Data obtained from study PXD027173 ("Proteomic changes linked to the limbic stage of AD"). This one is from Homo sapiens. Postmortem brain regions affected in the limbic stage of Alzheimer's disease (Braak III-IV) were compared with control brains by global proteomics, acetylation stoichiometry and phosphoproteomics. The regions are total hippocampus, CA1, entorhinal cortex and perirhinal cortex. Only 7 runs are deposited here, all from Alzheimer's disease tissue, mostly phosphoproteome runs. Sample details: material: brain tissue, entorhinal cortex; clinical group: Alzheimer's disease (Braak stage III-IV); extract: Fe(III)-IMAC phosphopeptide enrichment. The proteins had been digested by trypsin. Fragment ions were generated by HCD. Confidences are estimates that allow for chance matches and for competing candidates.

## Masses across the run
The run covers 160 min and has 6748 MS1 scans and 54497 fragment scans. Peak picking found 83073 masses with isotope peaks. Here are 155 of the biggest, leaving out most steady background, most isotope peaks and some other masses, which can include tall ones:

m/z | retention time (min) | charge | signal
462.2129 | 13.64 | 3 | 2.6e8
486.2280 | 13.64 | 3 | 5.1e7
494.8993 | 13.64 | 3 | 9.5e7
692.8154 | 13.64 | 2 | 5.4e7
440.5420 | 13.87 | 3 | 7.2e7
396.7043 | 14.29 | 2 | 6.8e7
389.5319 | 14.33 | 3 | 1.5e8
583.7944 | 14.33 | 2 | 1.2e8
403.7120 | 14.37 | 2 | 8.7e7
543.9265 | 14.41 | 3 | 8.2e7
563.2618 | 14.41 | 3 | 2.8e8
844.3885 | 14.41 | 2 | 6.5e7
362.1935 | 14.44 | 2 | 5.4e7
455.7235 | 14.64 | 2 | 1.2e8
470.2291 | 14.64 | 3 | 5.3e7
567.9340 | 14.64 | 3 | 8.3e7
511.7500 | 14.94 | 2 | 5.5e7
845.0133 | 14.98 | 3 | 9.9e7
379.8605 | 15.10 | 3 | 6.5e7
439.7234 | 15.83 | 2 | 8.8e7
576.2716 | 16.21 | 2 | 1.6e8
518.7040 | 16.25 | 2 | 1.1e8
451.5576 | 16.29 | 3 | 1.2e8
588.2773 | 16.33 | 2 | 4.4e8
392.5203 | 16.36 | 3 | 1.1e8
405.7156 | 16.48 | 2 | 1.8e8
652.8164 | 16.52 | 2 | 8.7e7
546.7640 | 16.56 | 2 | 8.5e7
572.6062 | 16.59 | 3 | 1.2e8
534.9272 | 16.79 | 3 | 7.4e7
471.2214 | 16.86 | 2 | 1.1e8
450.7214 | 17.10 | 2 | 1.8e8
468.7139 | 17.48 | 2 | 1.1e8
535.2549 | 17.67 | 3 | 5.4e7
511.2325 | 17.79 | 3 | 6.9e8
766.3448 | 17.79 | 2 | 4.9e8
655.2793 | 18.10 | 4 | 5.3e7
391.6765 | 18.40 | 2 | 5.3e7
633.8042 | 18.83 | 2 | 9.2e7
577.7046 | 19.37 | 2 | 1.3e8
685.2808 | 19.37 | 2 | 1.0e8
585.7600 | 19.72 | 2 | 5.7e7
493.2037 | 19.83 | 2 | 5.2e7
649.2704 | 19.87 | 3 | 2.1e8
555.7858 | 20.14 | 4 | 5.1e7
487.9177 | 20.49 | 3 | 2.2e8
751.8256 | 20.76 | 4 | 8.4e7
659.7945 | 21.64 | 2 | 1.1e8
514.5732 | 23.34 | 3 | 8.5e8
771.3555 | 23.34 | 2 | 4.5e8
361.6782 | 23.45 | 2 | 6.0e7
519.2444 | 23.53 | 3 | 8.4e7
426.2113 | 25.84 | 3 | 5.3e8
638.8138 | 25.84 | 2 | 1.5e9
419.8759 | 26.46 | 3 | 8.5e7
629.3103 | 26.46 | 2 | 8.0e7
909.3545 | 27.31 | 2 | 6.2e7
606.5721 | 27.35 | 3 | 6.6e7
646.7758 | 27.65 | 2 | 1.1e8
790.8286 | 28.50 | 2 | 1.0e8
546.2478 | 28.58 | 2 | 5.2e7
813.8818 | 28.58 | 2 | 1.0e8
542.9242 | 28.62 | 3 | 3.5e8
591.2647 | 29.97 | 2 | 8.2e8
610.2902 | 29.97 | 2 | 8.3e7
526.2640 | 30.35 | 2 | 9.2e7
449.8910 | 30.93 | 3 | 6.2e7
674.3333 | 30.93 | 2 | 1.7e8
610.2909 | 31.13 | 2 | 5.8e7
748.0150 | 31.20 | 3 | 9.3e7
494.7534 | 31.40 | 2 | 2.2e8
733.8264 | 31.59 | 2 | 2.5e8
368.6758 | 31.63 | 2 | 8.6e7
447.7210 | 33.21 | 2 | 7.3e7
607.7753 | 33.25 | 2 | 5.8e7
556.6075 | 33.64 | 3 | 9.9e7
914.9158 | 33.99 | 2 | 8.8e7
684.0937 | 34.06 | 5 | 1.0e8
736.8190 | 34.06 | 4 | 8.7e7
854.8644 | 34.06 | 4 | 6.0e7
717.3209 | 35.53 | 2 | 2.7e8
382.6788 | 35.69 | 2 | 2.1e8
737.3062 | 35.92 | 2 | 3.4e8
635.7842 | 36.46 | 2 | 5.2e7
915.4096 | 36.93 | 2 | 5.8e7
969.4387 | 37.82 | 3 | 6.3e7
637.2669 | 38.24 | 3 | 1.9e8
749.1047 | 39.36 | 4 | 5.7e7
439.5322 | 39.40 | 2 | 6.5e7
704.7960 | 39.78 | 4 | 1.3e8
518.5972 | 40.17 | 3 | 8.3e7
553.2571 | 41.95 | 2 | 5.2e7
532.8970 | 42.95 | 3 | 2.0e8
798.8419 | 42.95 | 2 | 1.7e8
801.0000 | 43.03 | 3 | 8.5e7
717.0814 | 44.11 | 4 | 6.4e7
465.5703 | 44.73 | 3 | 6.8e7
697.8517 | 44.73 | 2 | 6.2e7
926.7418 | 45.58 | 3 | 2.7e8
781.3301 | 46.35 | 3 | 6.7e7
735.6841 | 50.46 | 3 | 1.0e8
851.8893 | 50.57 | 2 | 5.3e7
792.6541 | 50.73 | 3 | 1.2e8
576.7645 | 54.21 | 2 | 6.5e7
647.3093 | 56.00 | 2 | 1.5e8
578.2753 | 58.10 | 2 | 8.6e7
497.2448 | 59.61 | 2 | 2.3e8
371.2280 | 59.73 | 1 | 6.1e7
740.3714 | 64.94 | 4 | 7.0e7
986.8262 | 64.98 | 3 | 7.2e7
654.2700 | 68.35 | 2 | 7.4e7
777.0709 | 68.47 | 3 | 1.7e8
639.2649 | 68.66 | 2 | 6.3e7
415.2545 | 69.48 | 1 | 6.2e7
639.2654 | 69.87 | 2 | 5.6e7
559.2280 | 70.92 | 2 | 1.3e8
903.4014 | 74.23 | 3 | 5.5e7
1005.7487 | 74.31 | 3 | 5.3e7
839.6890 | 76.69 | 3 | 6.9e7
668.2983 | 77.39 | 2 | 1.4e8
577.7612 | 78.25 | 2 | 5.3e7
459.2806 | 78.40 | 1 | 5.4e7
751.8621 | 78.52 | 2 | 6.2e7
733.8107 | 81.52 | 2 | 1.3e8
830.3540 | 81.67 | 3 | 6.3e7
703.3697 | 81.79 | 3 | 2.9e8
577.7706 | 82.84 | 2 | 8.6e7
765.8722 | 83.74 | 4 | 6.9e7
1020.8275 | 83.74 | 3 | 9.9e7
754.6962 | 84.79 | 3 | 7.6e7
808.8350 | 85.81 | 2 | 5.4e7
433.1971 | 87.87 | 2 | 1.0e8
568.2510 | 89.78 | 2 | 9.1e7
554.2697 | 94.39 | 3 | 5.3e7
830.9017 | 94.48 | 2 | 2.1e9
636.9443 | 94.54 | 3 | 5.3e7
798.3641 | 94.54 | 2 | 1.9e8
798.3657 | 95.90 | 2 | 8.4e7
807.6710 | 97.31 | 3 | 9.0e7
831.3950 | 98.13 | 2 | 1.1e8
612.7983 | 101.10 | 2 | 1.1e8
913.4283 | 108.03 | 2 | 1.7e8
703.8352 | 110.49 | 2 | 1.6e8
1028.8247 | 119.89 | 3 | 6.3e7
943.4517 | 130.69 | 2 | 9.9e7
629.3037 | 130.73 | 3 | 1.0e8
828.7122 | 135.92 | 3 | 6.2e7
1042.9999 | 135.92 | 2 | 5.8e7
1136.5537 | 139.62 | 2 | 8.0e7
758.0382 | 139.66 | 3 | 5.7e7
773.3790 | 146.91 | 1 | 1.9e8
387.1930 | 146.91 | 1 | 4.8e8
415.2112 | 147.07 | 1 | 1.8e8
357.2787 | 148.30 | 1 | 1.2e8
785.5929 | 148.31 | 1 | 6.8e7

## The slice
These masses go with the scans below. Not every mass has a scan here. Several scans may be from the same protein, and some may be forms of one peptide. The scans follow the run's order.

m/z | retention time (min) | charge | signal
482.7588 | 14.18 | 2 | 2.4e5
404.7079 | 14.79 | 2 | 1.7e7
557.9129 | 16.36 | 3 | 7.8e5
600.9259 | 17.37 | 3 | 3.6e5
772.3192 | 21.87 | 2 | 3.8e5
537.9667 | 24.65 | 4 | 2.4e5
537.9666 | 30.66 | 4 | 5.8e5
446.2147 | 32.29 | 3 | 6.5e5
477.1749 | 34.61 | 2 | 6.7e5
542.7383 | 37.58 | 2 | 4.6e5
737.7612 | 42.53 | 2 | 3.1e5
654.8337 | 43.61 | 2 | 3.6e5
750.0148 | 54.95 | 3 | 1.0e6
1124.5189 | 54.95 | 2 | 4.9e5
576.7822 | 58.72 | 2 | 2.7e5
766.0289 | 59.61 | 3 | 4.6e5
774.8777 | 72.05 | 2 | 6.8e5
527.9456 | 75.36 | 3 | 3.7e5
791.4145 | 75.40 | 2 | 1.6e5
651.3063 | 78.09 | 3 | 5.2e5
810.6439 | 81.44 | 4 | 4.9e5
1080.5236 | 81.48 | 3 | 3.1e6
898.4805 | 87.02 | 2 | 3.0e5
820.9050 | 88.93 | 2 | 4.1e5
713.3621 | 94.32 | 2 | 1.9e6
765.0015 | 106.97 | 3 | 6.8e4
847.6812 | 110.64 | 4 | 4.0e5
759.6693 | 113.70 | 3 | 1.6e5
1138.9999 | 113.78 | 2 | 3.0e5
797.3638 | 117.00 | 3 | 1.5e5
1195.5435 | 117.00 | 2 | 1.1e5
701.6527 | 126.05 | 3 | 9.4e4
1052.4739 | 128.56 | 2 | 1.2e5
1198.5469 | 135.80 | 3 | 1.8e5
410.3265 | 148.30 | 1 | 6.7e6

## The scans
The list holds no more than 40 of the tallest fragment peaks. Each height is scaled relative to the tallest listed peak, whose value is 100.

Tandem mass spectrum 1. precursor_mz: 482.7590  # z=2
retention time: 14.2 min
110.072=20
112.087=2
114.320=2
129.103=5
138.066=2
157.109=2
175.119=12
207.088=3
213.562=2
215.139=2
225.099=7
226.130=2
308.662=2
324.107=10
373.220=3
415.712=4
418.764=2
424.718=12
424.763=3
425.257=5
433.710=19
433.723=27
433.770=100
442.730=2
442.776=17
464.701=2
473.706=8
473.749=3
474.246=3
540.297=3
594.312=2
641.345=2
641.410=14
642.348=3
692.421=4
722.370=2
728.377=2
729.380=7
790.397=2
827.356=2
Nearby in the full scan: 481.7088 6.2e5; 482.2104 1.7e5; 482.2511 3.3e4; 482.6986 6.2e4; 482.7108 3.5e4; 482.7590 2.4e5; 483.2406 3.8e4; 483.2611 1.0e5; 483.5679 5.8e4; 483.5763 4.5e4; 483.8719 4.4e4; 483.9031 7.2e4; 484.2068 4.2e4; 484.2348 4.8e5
Annotated peaks:
175.119 → y1
641.410 → y6
324.107 → b2
790.397 → b7
157.109 → y1-H2O
226.130 → b2-H3PO4
692.421 → b7-H3PO4
433.770 → p-H3PO4^2
473.749 → p-H2O^2
474.246 → p-NH3^2
112.087 → immonium R-NH3
Rank 1: RS(ph)PGAIKR - 85%

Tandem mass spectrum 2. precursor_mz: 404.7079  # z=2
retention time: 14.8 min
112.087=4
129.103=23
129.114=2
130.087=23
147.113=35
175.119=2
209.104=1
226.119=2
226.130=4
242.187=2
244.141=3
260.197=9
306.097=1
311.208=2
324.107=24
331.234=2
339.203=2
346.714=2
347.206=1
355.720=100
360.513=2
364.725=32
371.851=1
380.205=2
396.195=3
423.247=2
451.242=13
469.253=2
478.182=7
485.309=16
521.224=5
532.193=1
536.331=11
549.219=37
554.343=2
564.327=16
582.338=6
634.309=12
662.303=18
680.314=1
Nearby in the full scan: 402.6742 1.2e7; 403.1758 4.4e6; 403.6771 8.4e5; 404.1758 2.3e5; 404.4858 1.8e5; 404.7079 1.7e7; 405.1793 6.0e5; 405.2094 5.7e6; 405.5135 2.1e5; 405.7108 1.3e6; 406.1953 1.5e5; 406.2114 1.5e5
Annotated peaks:
147.113 → y1
260.197 → y2
331.234 → y3
485.309 → y5
324.107 → b2
478.182 → b4
549.219 → b5
662.303 → b6
129.103 → y1-H2O
130.087 → y1-NH3
242.187 → y2-H2O
226.130 → b2-H3PO4
306.097 → b2-H2O
380.205 → b4-H3PO4
451.242 → b5-H3PO4
532.193 → b5-NH3
564.327 → b6-H3PO4
129.114 → a1
521.224 → a5
634.309 → a6
355.720 → p-H3PO4^2
396.195 → p-NH3^2
226.119 → int(PGA)
339.203 → int(PGAI)
112.087 → immonium R-NH3
Rank 1: RS(ph)PGAIK - 99%

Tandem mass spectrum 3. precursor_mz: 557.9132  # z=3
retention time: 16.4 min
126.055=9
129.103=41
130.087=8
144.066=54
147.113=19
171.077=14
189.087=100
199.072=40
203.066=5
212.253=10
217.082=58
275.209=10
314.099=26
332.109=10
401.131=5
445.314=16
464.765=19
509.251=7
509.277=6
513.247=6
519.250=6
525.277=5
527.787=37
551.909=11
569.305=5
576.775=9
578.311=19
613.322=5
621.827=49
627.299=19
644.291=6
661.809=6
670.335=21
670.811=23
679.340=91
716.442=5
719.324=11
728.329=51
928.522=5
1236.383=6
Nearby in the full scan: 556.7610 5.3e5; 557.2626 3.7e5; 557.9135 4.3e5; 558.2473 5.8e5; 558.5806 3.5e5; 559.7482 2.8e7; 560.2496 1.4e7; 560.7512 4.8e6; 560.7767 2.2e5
Annotated peaks:
147.113 → y1
275.209 → y2
445.314 → y4
716.442 → y6
928.522 → y8
464.765 → y8^2
576.775 → y10^2
627.299 → y11^2
670.811 → y12^2
728.329 → y13^2
217.082 → b2
332.109 → b3
129.103 → y1-H2O
130.087 → y1-NH3
527.787 → y10-H3PO4^2
578.311 → y11-H3PO4^2
621.827 → y12-H3PO4^2
661.809 → y12-H2O^2
679.340 → y13-H3PO4^2
719.324 → y13-H2O^2
199.072 → b2-H2O
314.099 → b3-H2O
401.131 → b4-H2O
189.087 → a2
551.909 → p-H2O^3
203.066 → int(DS)
Rank 1: DTDSTGS(ph)PDRDGIKK - 99%

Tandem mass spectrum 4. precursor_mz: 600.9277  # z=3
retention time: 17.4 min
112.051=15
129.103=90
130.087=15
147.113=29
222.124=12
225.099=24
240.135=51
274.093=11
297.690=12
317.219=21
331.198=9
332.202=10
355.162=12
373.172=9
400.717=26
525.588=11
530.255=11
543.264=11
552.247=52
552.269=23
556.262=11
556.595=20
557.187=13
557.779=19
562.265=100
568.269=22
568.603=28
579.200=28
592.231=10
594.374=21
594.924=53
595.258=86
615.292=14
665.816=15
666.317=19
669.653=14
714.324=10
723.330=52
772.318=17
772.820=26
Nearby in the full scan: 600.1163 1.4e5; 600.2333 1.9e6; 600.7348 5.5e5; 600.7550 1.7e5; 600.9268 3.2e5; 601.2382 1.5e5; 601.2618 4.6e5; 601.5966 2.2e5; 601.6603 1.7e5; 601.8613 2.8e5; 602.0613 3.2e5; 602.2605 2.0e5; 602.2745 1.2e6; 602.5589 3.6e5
Annotated peaks:
147.113 → y1
317.219 → y3
400.717 → y7^2
772.318 → y14^2
373.172 → b3
129.103 → y1-H2O
130.087 → y1-NH3
557.779 → y11-H3PO4^2
615.292 → y12-H3PO4^2
665.816 → y13-H3PO4^2
723.330 → y14-H3PO4^2
240.135 → b2-H2O
355.162 → b3-H2O
568.269 → p-H3PO4^3
594.924 → p-H2O^3
568.603 → p-H3PO4^3 isotope
595.258 → p-H2O^3 isotope
666.317 → y13-H3PO4^2 isotope
772.820 → y14^2 isotope
Rank 1: EKDTDSTGS(ph)PDRDGIK - 45% / EKDTDS(ph)TGSPDRDGIK - 30% / EKDTDST(ph)GSPDRDGIK - 15%

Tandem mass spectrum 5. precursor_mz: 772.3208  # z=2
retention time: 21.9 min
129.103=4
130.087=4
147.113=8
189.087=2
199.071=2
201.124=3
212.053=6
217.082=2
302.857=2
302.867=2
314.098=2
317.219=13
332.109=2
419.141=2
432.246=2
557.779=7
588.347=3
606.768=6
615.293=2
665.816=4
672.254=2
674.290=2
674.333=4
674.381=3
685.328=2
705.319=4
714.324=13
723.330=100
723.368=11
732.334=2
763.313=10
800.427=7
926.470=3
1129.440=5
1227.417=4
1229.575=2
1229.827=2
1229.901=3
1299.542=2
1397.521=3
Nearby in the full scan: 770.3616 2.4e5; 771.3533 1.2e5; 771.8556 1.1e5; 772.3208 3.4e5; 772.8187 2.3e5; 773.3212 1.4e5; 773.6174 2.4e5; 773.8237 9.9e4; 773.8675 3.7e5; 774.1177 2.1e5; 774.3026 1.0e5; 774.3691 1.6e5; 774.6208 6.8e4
Against scan 3, this peptide measures about 128.09 Da lighter. Shared peaks include scan 3's b2, b3 and y1. Shifted by that mass, divided by the ion's charge: that scan's y4 to 317.219 (y3 here), y6 to 588.347 (y5 here), y8 to 800.427 (y7 here), y12^2 to 606.768 (y11^2 here).
Annotated peaks:
147.113 → y1
317.219 → y3
432.246 → y4
588.347 → y5
800.427 → y7
606.768 → y11^2
217.082 → b2
332.109 → b3
419.141 → b4
1227.417 → b11
1397.521 → b13
129.103 → y1-H2O
130.087 → y1-NH3
926.470 → y9-H3PO4
557.779 → y11-H3PO4^2
1229.575 → y12-H3PO4
615.293 → y12-H3PO4^2
665.816 → y13-H3PO4^2
199.071 → b2-H2O
314.098 → b3-H2O
1129.440 → b11-H3PO4
1299.542 → b13-H3PO4
189.087 → a2
723.330 → p-H3PO4^2
763.313 → p-H2O^2
Rank 1: DTDSTGS(ph)PDRDGIK - 80% / DTDST(ph)GSPDRDGIK - 20%

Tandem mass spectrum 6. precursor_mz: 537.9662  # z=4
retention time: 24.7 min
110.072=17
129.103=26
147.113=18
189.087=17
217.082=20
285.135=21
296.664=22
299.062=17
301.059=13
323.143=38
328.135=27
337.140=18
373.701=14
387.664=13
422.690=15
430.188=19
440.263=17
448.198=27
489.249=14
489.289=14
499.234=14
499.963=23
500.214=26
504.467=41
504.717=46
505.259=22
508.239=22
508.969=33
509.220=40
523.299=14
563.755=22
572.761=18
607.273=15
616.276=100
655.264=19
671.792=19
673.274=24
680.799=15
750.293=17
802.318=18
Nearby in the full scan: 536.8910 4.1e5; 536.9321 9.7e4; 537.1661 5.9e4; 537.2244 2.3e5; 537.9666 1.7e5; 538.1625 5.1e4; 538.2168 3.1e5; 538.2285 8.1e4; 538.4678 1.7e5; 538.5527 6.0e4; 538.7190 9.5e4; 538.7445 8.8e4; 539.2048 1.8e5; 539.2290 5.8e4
Annotated peaks:
147.113 → y1
508.239 → y8^2
572.761 → y9^2
616.276 → y10^2
680.799 → y11^2
285.135 → b2
448.198 → b3
129.103 → y1-H2O
499.234 → y8-H2O^2
563.755 → y9-H2O^2
607.273 → y10-H2O^2
671.792 → y11-H2O^2
430.188 → b3-H2O
110.072 → immonium H
Rank 1: HFYS(ph)SSESEEEEESHKK - 25% / HFYSS(ph)SESEEEEESHKK - 25% / HFYSSS(ph)ESEEEEESHKK - 15% / HFYSSSESEEEEES(ph)HKK - 15%

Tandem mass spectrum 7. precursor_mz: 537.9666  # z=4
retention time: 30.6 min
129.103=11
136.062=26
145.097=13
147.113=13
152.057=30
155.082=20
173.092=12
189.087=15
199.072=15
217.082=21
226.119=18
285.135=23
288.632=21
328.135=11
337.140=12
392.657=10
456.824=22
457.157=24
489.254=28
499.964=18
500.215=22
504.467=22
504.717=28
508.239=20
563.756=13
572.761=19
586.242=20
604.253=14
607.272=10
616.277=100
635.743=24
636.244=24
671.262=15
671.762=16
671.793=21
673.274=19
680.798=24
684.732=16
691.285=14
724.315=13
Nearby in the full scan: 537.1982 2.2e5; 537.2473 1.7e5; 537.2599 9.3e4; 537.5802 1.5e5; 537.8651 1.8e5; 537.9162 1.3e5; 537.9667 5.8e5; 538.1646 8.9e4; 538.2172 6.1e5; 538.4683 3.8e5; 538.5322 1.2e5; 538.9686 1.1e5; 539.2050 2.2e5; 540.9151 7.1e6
Annotated peaks:
147.113 → y1
508.239 → y8^2
572.761 → y9^2
616.277 → y10^2
680.798 → y11^2
724.315 → y12^2
671.262 → y16^3
285.135 → b2
129.103 → y1-H2O
563.756 → y9-H2O^2
607.272 → y10-H2O^2
671.793 → y11-H2O^2
604.253 → b5-H3PO4
691.285 → b6-H3PO4
Rank 1: HFYS(ph)SSESEEEEESHKK - 50% / HFYSS(ph)SESEEEEESHKK - 35% / HFYSSSES(ph)EEEEESHKK - 5%

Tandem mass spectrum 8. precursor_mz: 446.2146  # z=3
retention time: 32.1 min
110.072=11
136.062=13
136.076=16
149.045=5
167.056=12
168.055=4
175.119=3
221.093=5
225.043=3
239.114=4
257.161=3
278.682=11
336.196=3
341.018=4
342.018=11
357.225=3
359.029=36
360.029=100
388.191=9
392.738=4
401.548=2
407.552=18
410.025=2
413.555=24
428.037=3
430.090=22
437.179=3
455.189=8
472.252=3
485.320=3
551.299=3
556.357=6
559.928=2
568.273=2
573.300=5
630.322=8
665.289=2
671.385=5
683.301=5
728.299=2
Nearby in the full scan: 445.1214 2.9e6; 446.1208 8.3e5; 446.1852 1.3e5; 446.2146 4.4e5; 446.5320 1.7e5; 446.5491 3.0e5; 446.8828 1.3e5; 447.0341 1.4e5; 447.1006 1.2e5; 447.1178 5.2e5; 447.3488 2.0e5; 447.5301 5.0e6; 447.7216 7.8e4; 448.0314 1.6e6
Annotated peaks:
175.119 → y1
239.114 → b2
455.189 → b4
568.273 → b5
683.301 → b6
485.320 → y4-H3PO4
556.357 → y5-H3PO4
278.682 → y5-H3PO4^2
671.385 → y6-H3PO4
336.196 → y6-H3PO4^2
392.738 → y7-H3PO4^2
551.299 → y10-H3PO4^2
437.179 → b4-H2O
665.289 → b6-H2O
413.555 → p-H3PO4^3
110.072 → immonium H
Rank 1: HTTDLDAS(ph)KIR - 99%

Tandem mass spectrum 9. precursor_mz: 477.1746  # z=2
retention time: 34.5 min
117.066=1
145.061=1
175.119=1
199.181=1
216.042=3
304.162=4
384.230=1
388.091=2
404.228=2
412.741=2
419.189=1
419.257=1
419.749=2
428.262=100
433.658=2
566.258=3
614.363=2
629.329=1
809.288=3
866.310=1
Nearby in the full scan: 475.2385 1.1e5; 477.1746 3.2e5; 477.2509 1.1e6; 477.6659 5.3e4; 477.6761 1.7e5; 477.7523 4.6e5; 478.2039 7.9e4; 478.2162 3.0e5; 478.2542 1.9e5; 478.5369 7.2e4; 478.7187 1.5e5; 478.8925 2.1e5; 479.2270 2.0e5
Annotated peaks:
175.119 → y1
304.162 → y2
419.189 → y3
566.258 → y4
809.288 → y5
866.310 → y6
433.658 → y6^2
145.061 → b2
388.091 → b3
117.066 → a2
216.042 → immonium Y(ph)
Rank 1: SGY(ph)FDER - 90%

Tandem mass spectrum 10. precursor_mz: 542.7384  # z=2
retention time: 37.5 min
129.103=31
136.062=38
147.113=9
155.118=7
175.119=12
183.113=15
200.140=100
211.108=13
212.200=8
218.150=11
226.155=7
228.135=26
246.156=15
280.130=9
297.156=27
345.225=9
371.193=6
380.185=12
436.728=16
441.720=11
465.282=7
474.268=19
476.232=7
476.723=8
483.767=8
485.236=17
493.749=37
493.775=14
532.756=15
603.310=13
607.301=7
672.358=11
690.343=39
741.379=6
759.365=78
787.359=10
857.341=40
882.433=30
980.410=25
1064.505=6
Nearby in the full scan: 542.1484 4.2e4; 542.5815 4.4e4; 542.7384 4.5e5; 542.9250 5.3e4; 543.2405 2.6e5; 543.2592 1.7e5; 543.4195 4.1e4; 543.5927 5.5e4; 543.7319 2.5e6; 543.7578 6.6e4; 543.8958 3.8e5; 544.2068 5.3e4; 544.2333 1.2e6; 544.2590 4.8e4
Annotated peaks:
175.119 → y1
246.156 → y2
345.225 → y3
474.268 → y4
603.310 → y5
690.343 → y6
857.341 → y7
228.135 → b2
759.365 → y7-H3PO4
380.185 → y7-H3PO4^2
436.728 → y8-H3PO4^2
211.108 → b2-NH3
297.156 → b3-H3PO4
200.140 → a2
493.749 → p-H3PO4^2
Rank 1: NLS(ph)SEEVAR - 99%

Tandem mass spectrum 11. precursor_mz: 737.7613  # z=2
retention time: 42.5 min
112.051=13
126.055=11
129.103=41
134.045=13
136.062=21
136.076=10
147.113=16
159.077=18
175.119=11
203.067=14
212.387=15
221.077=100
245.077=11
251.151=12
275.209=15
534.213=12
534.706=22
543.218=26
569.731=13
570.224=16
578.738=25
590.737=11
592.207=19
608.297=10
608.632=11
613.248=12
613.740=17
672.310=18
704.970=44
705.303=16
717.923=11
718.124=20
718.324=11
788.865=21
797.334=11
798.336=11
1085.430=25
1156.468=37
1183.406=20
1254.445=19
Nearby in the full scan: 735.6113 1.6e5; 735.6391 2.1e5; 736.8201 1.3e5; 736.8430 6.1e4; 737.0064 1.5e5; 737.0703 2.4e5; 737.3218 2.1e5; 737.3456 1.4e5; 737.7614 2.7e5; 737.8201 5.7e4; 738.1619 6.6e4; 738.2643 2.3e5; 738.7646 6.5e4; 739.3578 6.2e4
Annotated peaks:
134.045 → y1
221.077 → y2
672.310 → b6
1183.406 → b10
592.207 → b10^2
1254.445 → b11
203.067 → y2-H2O
1085.430 → b10-H3PO4
543.218 → b10-H3PO4^2
1156.468 → b11-H3PO4
578.738 → b11-H3PO4^2
159.077 → int(AS)
251.151 → int(HL)
136.076 → immonium Y
Rank 1: GSNYHLS(ph)DNDASD - 85%

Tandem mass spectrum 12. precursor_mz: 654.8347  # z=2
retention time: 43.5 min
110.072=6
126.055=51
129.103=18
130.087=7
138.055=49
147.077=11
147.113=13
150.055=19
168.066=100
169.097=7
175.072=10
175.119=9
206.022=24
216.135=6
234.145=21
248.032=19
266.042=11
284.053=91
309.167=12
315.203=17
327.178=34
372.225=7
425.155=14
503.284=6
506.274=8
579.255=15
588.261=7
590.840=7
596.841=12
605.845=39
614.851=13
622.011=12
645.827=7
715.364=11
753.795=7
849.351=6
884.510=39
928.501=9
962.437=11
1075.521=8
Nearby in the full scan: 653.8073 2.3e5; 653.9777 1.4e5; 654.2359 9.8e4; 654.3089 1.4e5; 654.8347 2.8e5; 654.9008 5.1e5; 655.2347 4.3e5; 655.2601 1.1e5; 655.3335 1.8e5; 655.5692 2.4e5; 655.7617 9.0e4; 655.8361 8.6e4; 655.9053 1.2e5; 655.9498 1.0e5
Annotated peaks:
147.113 → y1
234.145 → y2
884.510 → y8
425.155 → b3
849.351 → b7
962.437 → b8
1075.521 → b9
129.103 → y1-H2O
130.087 → y1-NH3
216.135 → y2-H2O
327.178 → b3-H3PO4
605.845 → p-H3PO4^2
645.827 → p-H2O^2
Rank 1: RST(ph)PTPELISK - 55% / RS(ph)TPTPELISK - 45%

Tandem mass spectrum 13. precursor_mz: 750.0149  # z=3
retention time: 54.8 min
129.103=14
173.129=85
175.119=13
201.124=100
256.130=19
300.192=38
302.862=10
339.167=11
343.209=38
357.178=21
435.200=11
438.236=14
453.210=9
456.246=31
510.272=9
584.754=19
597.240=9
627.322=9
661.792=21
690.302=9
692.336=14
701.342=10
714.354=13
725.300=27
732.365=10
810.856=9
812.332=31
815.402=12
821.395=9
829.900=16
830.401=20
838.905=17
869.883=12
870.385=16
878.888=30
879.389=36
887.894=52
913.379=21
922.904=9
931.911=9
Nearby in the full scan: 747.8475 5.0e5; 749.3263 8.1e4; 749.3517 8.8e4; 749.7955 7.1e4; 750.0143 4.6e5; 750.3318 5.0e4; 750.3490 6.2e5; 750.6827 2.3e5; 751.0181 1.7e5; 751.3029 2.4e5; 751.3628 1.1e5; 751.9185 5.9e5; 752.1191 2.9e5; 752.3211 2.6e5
Annotated peaks:
175.119 → y1
343.209 → y3
597.240 → y5
725.300 → y7
812.332 → y8
913.379 → y9
584.754 → y12^2
661.792 → y14^2
690.302 → y15^2
810.856 → y18^2
887.894 → y20^2
201.124 → b2
300.192 → b3
627.322 → y7-H3PO4
714.354 → y8-H3PO4
815.402 → y9-H3PO4
838.905 → y20-H3PO4^2
878.888 → y20-H2O^2
922.904 → y21-NH3^2
456.246 → b5-H2O
173.129 → a2
256.130 → int(PGT)
339.167 → int(SPGP)
357.178 → int(PGTT)
453.210 → int(PGPGSG)
879.389 → y20-H2O^2 isotope
Rank 1: TVVSSPGPGSGPGPGTTSGASS(ph)PAR - 80% / TVVSSPGPGSGPGPGTTSGAS(ph)SPAR - 20%

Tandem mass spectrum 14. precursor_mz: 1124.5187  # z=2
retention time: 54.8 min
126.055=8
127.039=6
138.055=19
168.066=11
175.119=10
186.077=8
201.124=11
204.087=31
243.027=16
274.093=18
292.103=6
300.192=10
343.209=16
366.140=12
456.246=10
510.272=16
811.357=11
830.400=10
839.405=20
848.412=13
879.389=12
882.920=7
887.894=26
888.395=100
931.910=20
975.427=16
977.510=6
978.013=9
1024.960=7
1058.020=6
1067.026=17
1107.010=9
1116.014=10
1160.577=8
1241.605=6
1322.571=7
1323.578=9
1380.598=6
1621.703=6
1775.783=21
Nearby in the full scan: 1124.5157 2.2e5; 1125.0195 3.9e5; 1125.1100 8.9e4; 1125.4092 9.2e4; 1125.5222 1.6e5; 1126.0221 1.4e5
Annotated peaks:
175.119 → y1
343.209 → y3
1322.571 → y14
887.894 → y20^2
201.124 → b2
300.192 → b3
456.246 → b5-H2O
1116.014 → p-NH3^2
1323.578 → y14 isotope
Rank 1: TVVSSPGPGSGPGPGTTSGASS(ph)PAR - 65% / TVVSSPGPGSGPGPGTTS(ph)GASSPAR - 10% / TVVSSPGPGSGPGPGTTSGAS(ph)SPAR - 5%

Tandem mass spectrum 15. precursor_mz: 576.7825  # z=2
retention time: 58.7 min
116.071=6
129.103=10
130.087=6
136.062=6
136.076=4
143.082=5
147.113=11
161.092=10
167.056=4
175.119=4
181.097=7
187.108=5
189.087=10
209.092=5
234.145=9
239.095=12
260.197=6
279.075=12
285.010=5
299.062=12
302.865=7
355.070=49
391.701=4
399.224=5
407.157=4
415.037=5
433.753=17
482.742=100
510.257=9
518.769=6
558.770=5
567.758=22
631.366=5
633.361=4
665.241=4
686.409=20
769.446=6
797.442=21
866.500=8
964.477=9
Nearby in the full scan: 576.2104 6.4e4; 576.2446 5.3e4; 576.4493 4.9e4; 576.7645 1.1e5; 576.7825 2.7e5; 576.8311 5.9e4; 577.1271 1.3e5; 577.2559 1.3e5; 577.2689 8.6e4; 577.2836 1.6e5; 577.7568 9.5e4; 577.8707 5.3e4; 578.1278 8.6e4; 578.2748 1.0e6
Annotated peaks:
147.113 → y1
234.145 → y2
686.409 → y6
964.477 → y8
482.742 → y8^2
189.087 → b2
129.103 → y1-H2O
130.087 → y1-NH3
769.446 → y7-H3PO4
866.500 → y8-H3PO4
433.753 → y8-H3PO4^2
161.092 → a2
279.075 → int(PT(ph))
Rank 1: STPT(ph)PELISK - 99%

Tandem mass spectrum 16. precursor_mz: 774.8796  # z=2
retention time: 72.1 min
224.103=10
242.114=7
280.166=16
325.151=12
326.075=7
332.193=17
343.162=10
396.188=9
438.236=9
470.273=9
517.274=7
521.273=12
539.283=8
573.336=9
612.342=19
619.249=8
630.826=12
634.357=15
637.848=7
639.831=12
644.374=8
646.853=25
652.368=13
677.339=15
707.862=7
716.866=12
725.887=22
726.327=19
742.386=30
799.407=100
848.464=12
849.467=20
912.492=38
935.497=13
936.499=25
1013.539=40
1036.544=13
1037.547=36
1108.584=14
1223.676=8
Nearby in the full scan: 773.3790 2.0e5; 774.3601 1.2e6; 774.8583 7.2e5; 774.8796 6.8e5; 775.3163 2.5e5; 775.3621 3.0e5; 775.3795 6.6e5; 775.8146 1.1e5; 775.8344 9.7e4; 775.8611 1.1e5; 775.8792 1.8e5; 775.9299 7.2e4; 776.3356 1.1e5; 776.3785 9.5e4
Annotated peaks:
517.274 → y5
742.386 → y8
799.407 → y9
912.492 → y10
1013.539 → y11
1223.676 → y13
612.342 → y13^2
326.075 → b3
646.853 → y14-H3PO4^2
325.151 → b4-H3PO4
438.236 → b5-H3PO4
539.283 → b6-H3PO4
619.249 → b6-H2O
652.368 → b7-H3PO4
725.887 → p-H3PO4^2
343.162 → int(ASSP)
Rank 1: TGS(ph)PLTIGPGASSPAR - 95%

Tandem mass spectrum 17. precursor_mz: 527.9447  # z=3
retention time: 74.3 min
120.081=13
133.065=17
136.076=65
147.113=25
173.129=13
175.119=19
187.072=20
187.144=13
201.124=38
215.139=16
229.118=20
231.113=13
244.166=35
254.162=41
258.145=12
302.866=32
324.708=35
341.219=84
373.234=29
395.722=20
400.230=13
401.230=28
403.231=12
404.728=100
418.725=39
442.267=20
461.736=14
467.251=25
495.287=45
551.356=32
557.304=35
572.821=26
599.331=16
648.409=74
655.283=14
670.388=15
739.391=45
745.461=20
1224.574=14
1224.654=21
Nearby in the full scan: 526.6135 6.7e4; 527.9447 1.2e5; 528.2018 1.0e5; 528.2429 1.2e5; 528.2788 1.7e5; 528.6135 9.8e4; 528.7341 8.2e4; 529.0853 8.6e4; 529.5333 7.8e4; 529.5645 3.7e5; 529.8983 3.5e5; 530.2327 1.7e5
Annotated peaks:
147.113 → y1
244.166 → y2
341.219 → y3
551.356 → y5
648.409 → y6
324.708 → y6^2
745.461 → y7
373.234 → y7^2
254.162 → b2
401.230 → b3
599.331 → b5
739.391 → b7-H3PO4
418.725 → b8-H3PO4^2
467.251 → b9-H3PO4^2
1224.574 → b11-NH3
495.287 → p-H3PO4^3
120.081 → immonium F
Rank 1: RPFPTGT(ph)PPPLPPK - 95%

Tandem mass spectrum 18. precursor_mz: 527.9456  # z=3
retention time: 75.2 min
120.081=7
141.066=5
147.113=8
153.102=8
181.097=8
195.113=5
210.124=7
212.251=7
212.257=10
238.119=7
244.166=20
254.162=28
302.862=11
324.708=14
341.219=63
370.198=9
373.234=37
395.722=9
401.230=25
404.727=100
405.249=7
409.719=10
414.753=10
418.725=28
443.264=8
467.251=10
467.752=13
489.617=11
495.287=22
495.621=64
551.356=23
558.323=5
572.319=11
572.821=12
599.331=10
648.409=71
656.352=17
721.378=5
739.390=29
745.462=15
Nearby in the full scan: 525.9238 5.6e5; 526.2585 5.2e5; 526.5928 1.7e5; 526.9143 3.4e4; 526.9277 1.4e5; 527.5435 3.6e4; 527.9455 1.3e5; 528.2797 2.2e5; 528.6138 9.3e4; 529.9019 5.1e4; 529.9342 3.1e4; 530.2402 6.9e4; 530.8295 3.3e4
Same precursor as scan 17. Shared peaks include that scan's y1, y2, y3, y5, y6, y6^2, y7 and y7^2.
Annotated peaks:
147.113 → y1
244.166 → y2
341.219 → y3
551.356 → y5
648.409 → y6
324.708 → y6^2
745.462 → y7
373.234 → y7^2
254.162 → b2
401.230 → b3
599.331 → b5
656.352 → b6
414.753 → y8-H3PO4^2
443.264 → y9-H3PO4^2
739.390 → b7-H3PO4
370.198 → b7-H3PO4^2
418.725 → b8-H3PO4^2
467.251 → b9-H3PO4^2
572.319 → b11-H3PO4^2
495.287 → p-H3PO4^3
195.113 → int(PP)
405.249 → int(PPPL)
120.081 → immonium F
572.821 → b11-H3PO4^2 isotope
Rank 1: RPFPTGT(ph)PPPLPPK - 99%

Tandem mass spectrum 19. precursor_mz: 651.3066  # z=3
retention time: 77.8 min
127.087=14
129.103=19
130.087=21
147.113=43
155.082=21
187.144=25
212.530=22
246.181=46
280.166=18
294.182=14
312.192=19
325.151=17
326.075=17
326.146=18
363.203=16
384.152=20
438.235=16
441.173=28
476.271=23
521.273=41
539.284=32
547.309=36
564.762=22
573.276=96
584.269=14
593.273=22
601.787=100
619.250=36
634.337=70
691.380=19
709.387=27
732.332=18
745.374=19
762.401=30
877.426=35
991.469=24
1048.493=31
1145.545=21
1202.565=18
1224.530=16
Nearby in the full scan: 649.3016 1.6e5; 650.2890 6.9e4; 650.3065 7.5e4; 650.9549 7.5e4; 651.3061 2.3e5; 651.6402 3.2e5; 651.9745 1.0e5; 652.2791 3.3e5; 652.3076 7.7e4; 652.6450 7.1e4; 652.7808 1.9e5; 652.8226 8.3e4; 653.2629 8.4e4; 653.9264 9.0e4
Annotated peaks:
147.113 → y1
246.181 → y2
476.271 → y4
547.309 → y5
634.337 → y6
762.401 → y7
877.426 → y8
991.469 → y9
1048.493 → y10
1145.545 → y11
573.276 → y11^2
1202.565 → y12
601.787 → y12^2
326.075 → b3
129.103 → y1-H2O
130.087 → y1-NH3
745.374 → y7-NH3
564.762 → y11-NH3^2
593.273 → y12-NH3^2
325.151 → b4-H3PO4
438.235 → b5-H3PO4
539.284 → b6-H3PO4
619.250 → b6-H2O
732.332 → b7-H2O
709.387 → b8-H3PO4
127.087 → int(GP-CO)
155.082 → int(GP)
294.182 → int(PLT-H2O)
312.192 → int(PLT)
326.146 → int(GPGN)
384.152 → int(PGND)
Rank 1: TGS(ph)PLTIGPGNDQSATEVK - 90% / T(ph)GSPLTIGPGNDQSATEVK - 5%

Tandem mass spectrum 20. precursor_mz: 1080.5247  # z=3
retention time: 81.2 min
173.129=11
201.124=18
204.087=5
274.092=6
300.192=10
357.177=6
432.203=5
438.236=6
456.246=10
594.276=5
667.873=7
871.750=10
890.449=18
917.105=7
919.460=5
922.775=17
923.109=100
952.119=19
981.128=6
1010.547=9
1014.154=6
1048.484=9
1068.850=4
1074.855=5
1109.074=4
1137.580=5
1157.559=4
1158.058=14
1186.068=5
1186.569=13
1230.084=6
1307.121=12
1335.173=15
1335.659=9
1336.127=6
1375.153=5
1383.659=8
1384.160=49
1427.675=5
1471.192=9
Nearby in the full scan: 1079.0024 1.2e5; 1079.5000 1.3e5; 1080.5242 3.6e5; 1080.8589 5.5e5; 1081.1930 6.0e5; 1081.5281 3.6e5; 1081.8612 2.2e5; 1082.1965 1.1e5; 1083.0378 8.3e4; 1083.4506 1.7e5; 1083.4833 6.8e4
Annotated peaks:
432.203 → y3
1010.547 → y9
667.873 → y12^2
1157.559 → y23^2
1186.068 → y24^2
1383.659 → y29^2
201.124 → b2
300.192 → b3
1335.659 → b16
1375.153 → y29-NH3^2
456.246 → b5-H2O
173.129 → a2
1074.855 → p-NH3^3
357.177 → int(PGTT)
1186.569 → y24^2 isotope
Rank 1: TVVSSPGPGSGPGPGTTSGASS(ph)PARPATPLVPC(cam)R - 55% / TVVSSPGPGSGPGPGTTSGAS(ph)SPARPATPLVPC(cam)R - 10% / TVVSSPGPGSGPGPGTTS(ph)GASSPARPATPLVPC(cam)R - 10% / TVVSSPGPGSGPGPGTT(ph)SGASSPARPATPLVPC(cam)R - 5%

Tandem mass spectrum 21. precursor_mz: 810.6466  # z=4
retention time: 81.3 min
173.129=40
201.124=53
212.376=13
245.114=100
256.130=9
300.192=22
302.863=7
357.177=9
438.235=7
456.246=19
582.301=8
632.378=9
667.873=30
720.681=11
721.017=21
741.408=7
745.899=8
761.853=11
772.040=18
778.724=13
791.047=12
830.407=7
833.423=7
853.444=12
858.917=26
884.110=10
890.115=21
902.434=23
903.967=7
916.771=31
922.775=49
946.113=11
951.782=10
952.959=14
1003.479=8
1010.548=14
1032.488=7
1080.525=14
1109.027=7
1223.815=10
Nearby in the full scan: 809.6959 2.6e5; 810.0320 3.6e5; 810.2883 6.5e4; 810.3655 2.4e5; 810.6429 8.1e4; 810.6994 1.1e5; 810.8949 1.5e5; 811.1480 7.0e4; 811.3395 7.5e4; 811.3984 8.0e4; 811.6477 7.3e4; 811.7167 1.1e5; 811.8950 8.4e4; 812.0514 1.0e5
Annotated peaks:
741.408 → y6
1010.548 → y9
667.873 → y12^2
830.407 → y15^2
858.917 → y16^2
902.434 → y17^2
952.959 → y18^2
1003.479 → y19^2
720.681 → y21^3
1109.027 → y22^2
772.040 → y23^3
791.047 → y24^3
922.775 → y29^3
951.782 → y30^3
201.124 → b2
300.192 → b3
1080.525 → b13
745.899 → y14-H3PO4^2
853.444 → y17-H3PO4^2
903.967 → y18-H3PO4^2
456.246 → b5-H2O
173.129 → a2
256.130 → int(PGT)
357.177 → int(PGTT)
721.017 → y21^3 isotope
Rank 1: TVVSSPGPGSGPGPGTTSGASS(ph)PARPATPLVPC(cam)R - 80% / TVVSSPGPGSGPGPGTTSGAS(ph)SPARPATPLVPC(cam)R - 20%

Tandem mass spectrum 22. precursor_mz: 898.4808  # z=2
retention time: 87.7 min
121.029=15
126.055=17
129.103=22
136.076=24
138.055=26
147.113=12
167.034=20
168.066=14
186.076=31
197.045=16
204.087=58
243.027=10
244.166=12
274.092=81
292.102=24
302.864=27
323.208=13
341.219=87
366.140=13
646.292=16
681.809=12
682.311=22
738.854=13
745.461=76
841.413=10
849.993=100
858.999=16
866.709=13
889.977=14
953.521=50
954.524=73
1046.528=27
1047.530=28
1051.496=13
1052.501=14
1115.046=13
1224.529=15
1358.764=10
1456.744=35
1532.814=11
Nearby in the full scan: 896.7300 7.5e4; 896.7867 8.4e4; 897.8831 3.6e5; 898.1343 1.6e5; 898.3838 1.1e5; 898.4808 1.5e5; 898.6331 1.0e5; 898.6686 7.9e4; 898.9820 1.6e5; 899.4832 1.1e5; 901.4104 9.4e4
Against scan 18, this peptide measures about 214.13 Da heavier. Recurring here: that scan's y1, y2, y3 and y7.
Annotated peaks:
147.113 → y1
244.166 → y2
341.219 → y3
745.461 → y7
1051.496 → b9
129.103 → y1-H2O
323.208 → y3-H2O
953.521 → b9-H3PO4
1052.501 → b9 isotope
Rank 1: LTRPFPTGT(ph)PPPLPPK - 60% / LT(ph)RPFPTGTPPPLPPK - 15% / LTRPFPT(ph)GTPPPLPPK - 15%

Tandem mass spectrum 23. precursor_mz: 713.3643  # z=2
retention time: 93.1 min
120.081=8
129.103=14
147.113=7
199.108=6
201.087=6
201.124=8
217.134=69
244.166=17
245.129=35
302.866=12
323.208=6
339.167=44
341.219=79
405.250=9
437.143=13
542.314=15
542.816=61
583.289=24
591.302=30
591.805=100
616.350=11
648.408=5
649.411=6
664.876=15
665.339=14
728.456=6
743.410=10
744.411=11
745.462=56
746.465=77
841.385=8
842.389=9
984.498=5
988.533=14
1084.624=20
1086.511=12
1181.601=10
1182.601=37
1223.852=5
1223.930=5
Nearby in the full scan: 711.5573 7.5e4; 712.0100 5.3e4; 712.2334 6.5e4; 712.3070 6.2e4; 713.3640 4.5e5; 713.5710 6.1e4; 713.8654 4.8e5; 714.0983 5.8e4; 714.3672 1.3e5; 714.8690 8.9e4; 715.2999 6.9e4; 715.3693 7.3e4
Relative to scan 17, this peptide measures about 156.10 Da lighter. Shared peaks include that scan's y1, y2, y3, y6 and y7. Moved by the same mass: scan 17's b3 to 245.129 (b2 here).
Annotated peaks:
147.113 → y1
244.166 → y2
341.219 → y3
648.408 → y6
745.462 → y7
1181.601 → y11
591.302 → y11^2
245.129 → b2
129.103 → y1-H2O
323.208 → y3-H2O
542.314 → y11-H3PO4^2
583.289 → b6-H3PO4
217.134 → a2
405.250 → int(PPPL)
437.143 → int(PTGT(ph))
120.081 → immonium F
Rank 1: PFPTGT(ph)PPPLPPK - 70% / PFPT(ph)GTPPPLPPK - 30%

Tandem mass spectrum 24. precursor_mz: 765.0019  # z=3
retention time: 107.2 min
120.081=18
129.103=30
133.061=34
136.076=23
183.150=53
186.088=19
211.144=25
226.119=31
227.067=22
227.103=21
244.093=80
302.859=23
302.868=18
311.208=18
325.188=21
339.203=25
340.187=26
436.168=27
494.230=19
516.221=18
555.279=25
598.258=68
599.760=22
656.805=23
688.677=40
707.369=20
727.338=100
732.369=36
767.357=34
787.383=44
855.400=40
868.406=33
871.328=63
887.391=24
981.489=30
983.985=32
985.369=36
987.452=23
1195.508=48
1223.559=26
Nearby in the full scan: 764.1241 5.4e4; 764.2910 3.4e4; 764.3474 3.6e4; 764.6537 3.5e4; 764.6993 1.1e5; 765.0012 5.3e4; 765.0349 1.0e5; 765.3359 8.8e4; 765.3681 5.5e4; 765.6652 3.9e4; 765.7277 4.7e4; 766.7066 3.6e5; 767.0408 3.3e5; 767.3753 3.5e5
Annotated peaks:
871.328 → y7
436.168 → y7^2
985.369 → y8
1195.508 → y10
598.258 → y10^2
244.093 → b2
129.103 → y1-H2O
887.391 → y8-H3PO4
227.067 → b2-NH3
325.188 → int(PIN)
339.203 → int(QPI)
340.187 → int(PEI)
Rank 1: DQPEIWGSGQPINPSM(ox)ES(ph)PK - 55%

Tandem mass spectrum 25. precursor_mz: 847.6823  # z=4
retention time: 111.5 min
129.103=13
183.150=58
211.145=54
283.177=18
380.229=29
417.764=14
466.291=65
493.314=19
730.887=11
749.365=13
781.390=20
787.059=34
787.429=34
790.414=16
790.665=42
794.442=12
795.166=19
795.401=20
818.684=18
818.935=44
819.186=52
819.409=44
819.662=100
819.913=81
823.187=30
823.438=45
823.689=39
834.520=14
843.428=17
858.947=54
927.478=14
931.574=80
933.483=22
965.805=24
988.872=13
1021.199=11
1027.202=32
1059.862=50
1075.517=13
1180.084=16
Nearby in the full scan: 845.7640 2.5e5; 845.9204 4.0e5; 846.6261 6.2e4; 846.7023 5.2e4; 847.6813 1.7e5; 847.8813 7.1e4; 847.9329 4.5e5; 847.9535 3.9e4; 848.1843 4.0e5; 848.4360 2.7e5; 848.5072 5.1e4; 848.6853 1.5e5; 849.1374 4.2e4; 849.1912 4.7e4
Annotated peaks:
834.520 → y8
417.764 → y8^2
931.574 → y9
466.291 → y9^2
858.947 → y16^2
965.805 → y27^3
1059.862 → y30^3
819.409 → y31^4
211.145 → b2
493.314 → b5
787.429 → b16-H3PO4^2
1180.084 → b23-H3PO4^2
183.150 → a2
823.187 → p-H3PO4^4
843.428 → p-NH3^4
283.177 → int(PGK)
380.229 → int(PPGK)
819.662 → y31^4 isotope
819.913 → y31^4 2nd isotope
823.438 → p-H3PO4^4 isotope
823.689 → p-H3PO4^4 2nd isotope
Rank 1: LPPGKPGVGDVSRPFS(ph)PPIHSSS(ph)PPPIAPLAR - 20% / LPPGKPGVGDVSRPFS(ph)PPIHS(ph)SSPPPIAPLAR - 20% / LPPGKPGVGDVS(ph)RPFSPPIHSSS(ph)PPPIAPLAR - 5% / LPPGKPGVGDVS(ph)RPFSPPIHS(ph)SSPPPIAPLAR - 5%

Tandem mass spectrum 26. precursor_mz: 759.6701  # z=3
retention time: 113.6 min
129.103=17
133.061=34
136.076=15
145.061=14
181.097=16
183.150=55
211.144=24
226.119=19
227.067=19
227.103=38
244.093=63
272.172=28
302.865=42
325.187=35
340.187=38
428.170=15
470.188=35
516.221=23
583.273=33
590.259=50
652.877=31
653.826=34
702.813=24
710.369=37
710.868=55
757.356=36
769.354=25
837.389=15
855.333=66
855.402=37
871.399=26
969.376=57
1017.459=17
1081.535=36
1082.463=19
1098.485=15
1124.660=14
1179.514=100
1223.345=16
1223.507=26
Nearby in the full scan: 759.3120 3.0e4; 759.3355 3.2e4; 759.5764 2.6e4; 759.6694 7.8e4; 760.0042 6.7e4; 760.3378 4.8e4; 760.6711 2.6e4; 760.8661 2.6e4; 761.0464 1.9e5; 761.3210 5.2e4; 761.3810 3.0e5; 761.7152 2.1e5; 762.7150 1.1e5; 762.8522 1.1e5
Annotated peaks:
855.333 → y7
428.170 → y7^2
969.376 → y8
1082.463 → y9
1179.514 → y10
590.259 → y10^2
1017.459 → y18^2
244.093 → b2
470.188 → b4
583.273 → b5
769.354 → b6
1098.485 → b10
129.103 → y1-H2O
757.356 → y7-H3PO4
871.399 → y8-H3PO4
1081.535 → y10-H3PO4
227.067 → b2-NH3
145.061 → int(GS)
183.150 → int(PI-CO)
211.144 → int(PI)
226.119 → int(QP)
227.103 → int(PE)
325.187 → int(PIN)
340.187 → int(PEI)
Rank 1: DQPEIWGSGQPINPSMES(ph)PK - 85%

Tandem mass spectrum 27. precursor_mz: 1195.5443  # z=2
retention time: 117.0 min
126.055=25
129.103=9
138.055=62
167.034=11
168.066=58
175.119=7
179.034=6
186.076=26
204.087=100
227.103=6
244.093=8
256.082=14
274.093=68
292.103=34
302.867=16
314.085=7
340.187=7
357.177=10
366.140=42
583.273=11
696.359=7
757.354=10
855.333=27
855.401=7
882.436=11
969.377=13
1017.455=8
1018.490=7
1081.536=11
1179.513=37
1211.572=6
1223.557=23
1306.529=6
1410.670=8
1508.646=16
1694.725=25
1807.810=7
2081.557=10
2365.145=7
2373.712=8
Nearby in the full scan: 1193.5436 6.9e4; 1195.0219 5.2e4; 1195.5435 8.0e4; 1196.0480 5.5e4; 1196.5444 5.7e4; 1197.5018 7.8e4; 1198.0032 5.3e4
Against scan 26, this peptide measures about 113.09 Da heavier. Shared peaks include scan 26's y7, y8, y10 and y18^2. Shifted by that mass: scan 26's b2 to 357.177 (b3 here), b4 to 583.273 (b5 here), b5 to 696.359 (b6 here), b6 to 882.436 (b7 here), b10 to 1211.572 (b11 here).
Annotated peaks:
855.333 → y7
969.377 → y8
1179.513 → y10
1508.646 → y14
1694.725 → y15
1807.810 → y16
1017.455 → y18^2
357.177 → b3
583.273 → b5
696.359 → b6
882.436 → b7
1211.572 → b11
129.103 → y1-H2O
757.354 → y7-H3PO4
1081.536 → y10-H3PO4
1410.670 → y14-H3PO4
340.187 → int(PEI)
Rank 1: LDQPEIWGSGQPINPSMES(ph)PK - 80% / LDQPEIWGSGQPINPS(ph)MESPK - 10%

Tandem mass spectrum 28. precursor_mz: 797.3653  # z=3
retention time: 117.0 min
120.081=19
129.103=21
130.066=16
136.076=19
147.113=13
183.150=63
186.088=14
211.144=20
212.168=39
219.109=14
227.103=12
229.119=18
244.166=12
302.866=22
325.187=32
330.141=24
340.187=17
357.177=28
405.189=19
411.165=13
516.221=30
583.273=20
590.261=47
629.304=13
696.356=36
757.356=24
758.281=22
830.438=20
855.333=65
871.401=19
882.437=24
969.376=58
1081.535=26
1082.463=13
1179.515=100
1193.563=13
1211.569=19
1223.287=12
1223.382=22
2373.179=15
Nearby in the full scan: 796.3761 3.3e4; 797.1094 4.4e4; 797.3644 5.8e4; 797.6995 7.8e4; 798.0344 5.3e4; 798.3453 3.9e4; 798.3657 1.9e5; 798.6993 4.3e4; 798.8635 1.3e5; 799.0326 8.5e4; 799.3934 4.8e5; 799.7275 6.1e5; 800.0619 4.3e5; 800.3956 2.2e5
Relative to scan 26, the neutral mass is about 113.09 Da heavier. Recurring here: that scan's y7, y8, y9, y10 and y10^2. Moved by the same mass: that scan's b2 to 357.177 (b3 here), b4 to 583.273 (b5 here), b5 to 696.356 (b6 here), b6 to 882.437 (b7 here), b10 to 1211.569 (b11 here).
Annotated peaks:
147.113 → y1
244.166 → y2
411.165 → y3
758.281 → y6
855.333 → y7
969.376 → y8
1082.463 → y9
1179.515 → y10
590.261 → y10^2
229.119 → b2
357.177 → b3
583.273 → b5
696.356 → b6
882.437 → b7
1211.569 → b11
129.103 → y1-H2O
757.356 → y7-H3PO4
871.401 → y8-H3PO4
1081.535 → y10-H3PO4
1193.563 → b11-H2O
183.150 → int(PI-CO)
186.088 → int(GQ)
211.144 → int(PI)
227.103 → int(PE)
325.187 → int(PIN)
330.141 → int(GSGQ)
340.187 → int(PEI)
Rank 1: LDQPEIWGSGQPINPSMES(ph)PK - 99%

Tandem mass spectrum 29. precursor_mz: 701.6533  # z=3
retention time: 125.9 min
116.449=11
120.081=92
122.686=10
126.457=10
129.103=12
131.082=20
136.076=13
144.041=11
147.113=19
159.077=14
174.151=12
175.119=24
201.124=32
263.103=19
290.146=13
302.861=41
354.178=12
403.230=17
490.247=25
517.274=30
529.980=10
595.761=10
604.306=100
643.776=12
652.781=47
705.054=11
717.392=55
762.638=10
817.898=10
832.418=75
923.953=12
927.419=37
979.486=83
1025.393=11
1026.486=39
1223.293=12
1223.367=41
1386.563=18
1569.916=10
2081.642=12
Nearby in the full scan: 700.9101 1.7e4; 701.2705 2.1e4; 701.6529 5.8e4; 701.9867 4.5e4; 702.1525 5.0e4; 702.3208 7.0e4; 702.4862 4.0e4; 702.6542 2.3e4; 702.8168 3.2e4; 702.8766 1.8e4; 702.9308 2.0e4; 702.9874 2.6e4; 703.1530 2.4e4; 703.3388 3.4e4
Annotated peaks:
175.119 → y1
290.146 → y2
403.230 → y3
517.274 → y4
604.306 → y5
717.392 → y6
832.418 → y7
979.486 → y8
490.247 → y8^2
159.077 → b2
1025.393 → b12
1386.563 → b15
923.953 → y19-H3PO4^2
354.178 → b5-H2O
927.419 → b12-H3PO4
1026.486 → b13-H3PO4
131.082 → a2
201.124 → int(IS)
263.103 → int(FD)
120.081 → immonium F
Rank 1: GTGGVDTAAT(ph)GGVFDISNLDR - 70% / GTGGVDT(ph)AATGGVFDISNLDR - 30%

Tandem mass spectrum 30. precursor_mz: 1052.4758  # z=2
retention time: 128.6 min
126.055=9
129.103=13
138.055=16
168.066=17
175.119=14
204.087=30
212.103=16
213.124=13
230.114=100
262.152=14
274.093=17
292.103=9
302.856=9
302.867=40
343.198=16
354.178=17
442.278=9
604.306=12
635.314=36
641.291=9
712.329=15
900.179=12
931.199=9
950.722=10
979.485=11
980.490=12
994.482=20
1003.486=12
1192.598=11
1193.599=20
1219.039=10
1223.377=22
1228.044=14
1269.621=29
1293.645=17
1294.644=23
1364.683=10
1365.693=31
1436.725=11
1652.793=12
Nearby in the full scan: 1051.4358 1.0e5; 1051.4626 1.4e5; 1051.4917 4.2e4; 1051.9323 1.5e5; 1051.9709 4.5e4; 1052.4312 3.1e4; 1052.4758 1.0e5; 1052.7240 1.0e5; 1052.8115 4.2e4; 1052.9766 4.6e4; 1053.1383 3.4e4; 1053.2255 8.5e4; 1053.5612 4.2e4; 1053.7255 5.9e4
Annotated peaks:
175.119 → y1
604.306 → y5
979.485 → y8
1192.598 → y11
1293.645 → y12
1364.683 → y13
354.178 → b5-H2O
641.291 → b8-H3PO4
712.329 → b9-H3PO4
980.490 → y8 isotope
1193.599 → y11 isotope
1294.644 → y12 isotope
1365.693 → y13 isotope
Rank 1: GTGGVDT(ph)AATGGVFDISNLDR as its M+1 isotope - 65% / GT(ph)GGVDTAATGGVFDISNLDR as its M+1 isotope - 25%

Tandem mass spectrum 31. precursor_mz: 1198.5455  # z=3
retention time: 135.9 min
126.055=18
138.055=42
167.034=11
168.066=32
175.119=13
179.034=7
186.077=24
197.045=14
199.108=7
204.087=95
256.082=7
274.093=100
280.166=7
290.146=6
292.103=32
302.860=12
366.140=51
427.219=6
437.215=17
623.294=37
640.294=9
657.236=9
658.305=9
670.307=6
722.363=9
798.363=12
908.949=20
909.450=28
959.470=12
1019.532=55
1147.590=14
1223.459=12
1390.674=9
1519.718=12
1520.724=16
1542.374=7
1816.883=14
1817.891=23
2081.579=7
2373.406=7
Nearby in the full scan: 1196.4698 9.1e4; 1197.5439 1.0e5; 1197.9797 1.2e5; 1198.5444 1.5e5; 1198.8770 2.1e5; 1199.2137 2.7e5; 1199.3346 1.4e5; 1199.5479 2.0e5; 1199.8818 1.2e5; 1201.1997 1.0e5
Annotated peaks:
175.119 → y1
290.146 → y2
437.215 → y3
623.294 → y4
722.363 → y5
1019.532 → y8
1147.590 → y9
1390.674 → y11
1519.718 → y12
1816.883 → y15
908.949 → y15^2
959.470 → y16^2
658.305 → b7-H3PO4
427.219 → int(PTVE)
670.307 → int(PTVENE)
909.450 → y15^2 isotope
1520.724 → y12 isotope
1817.891 → y15 isotope
Rank 1: AES(ph)TSSISSTN(deam)SLSAATTPTVENEQPSLVWFDR - 50% / AESTS(ph)SISSTNSLSAATTPTVENEQPSLVWFDR as its M+1 isotope - 10% / AES(ph)TSSISSTNSLSAATTPTVENEQPSLVWFDR as its M+1 isotope - 5% / AESTSS(ph)ISSTNSLSAATTPTVENEQPSLVWFDR as its M+1 isotope - 5%

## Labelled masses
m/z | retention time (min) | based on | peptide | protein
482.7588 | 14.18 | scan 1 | RS(ph)PGAIKR | SGIP1
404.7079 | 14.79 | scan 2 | RS(ph)PGAIK | SGIP1
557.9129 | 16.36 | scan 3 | DTDSTGS(ph)PDRDGIKK | a variant or close relative of SGIP1
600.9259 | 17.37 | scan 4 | EKDTDSTGS(ph)PDRDGIK (site uncertain) | a variant or close relative of SGIP1
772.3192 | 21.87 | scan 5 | DTDSTGS(ph)PDRDGIK (site uncertain) | a variant or close relative of SGIP1
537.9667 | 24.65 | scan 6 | HFYS(ph)SSESEEEEESHKK (site uncertain) | SGIP1
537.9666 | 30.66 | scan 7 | HFYS(ph)SSESEEEEESHKK (site uncertain) | SGIP1
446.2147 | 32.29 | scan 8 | HTTDLDAS(ph)KIR | CKMT1A
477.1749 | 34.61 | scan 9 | SGY(ph)FDER | CKMT1A
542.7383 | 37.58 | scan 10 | NLS(ph)SEEVAR | SGIP1
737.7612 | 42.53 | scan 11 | GSNYHLS(ph)DNDASD | SLC2A13
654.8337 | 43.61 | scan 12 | RST(ph)PTPELISK (site uncertain) | SGIP1
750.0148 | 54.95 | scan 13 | TVVSSPGPGSGPGPGTTSGASS(ph)PAR (site uncertain) | SGIP1
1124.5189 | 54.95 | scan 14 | TVVSSPGPGSGPGPGTTSGASS(ph)PAR (uncertain) | SGIP1, if the peptide is right
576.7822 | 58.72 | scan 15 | STPT(ph)PELISK | SGIP1
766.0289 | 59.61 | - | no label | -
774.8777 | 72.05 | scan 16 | TGS(ph)PLTIGPGASSPAR | a variant or close relative of SGIP1
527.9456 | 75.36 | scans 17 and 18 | RPFPTGT(ph)PPPLPPK | SGIP1
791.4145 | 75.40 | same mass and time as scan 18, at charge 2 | RPFPTGT(ph)PPPLPPK | SGIP1
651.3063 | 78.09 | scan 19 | TGS(ph)PLTIGPGNDQSATEVK (site uncertain) | SGIP1
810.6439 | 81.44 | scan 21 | TVVSSPGPGSGPGPGTTSGASS(ph)PARPATPLVPC(cam)R (site uncertain) | SGIP1
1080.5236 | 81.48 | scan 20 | TVVSSPGPGSGPGPGTTSGASS(ph)PARPATPLVPC(cam)R (site uncertain) | SGIP1
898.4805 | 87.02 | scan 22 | LTRPFPTGT(ph)PPPLPPK (site uncertain) | SGIP1
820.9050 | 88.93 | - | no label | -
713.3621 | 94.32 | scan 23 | PFPTGT(ph)PPPLPPK (site uncertain) | SGIP1
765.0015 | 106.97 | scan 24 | DQPEIWGSGQPINPSM(ox)ES(ph)PK (uncertain) | SGIP1, if the peptide is right
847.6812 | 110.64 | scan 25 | LPPGKPGVGDVSRPFS(ph)PPIHSSS(ph)PPPIAPLAR (only a guess) | SGIP1, if the peptide is right
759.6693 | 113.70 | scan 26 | DQPEIWGSGQPINPSMES(ph)PK | SGIP1
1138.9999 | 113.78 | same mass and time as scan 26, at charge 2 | DQPEIWGSGQPINPSMES(ph)PK | SGIP1
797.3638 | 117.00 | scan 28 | LDQPEIWGSGQPINPSMES(ph)PK | SGIP1
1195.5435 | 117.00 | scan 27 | LDQPEIWGSGQPINPSMES(ph)PK (site uncertain) | SGIP1
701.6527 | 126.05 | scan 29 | GTGGVDTAAT(ph)GGVFDISNLDR (site uncertain) | CKMT1A
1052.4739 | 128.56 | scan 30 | GTGGVDT(ph)AATGGVFDISNLDR as its M+1 isotope (site uncertain) | CKMT1A
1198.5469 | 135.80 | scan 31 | AES(ph)TSSISSTN(deam)SLSAATTPTVENEQPSLVWFDR (uncertain) | SGIP1, if the peptide is right
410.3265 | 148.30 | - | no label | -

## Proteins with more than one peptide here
- Scans 1, 2, 3, 4, 5, 6, 7, 10, 12, 13, 15, 16, 17, 18, 19, 20, 21, 22, 23, 26, 27 and 28: 18 peptides of SH3-containing GRB2-like protein 3-interacting protein 1 (SGIP1, Q9BQI5) or of its close relatives. Scans 14, 24, 25 and 31 may belong here too.
- Scans 8, 9, 29 and 30: 3 peptides of Creatine kinase U-type, mitochondrial (CKMT1A, P12532). These scans cover residues 140-157 and 354-374 of its 417 residues.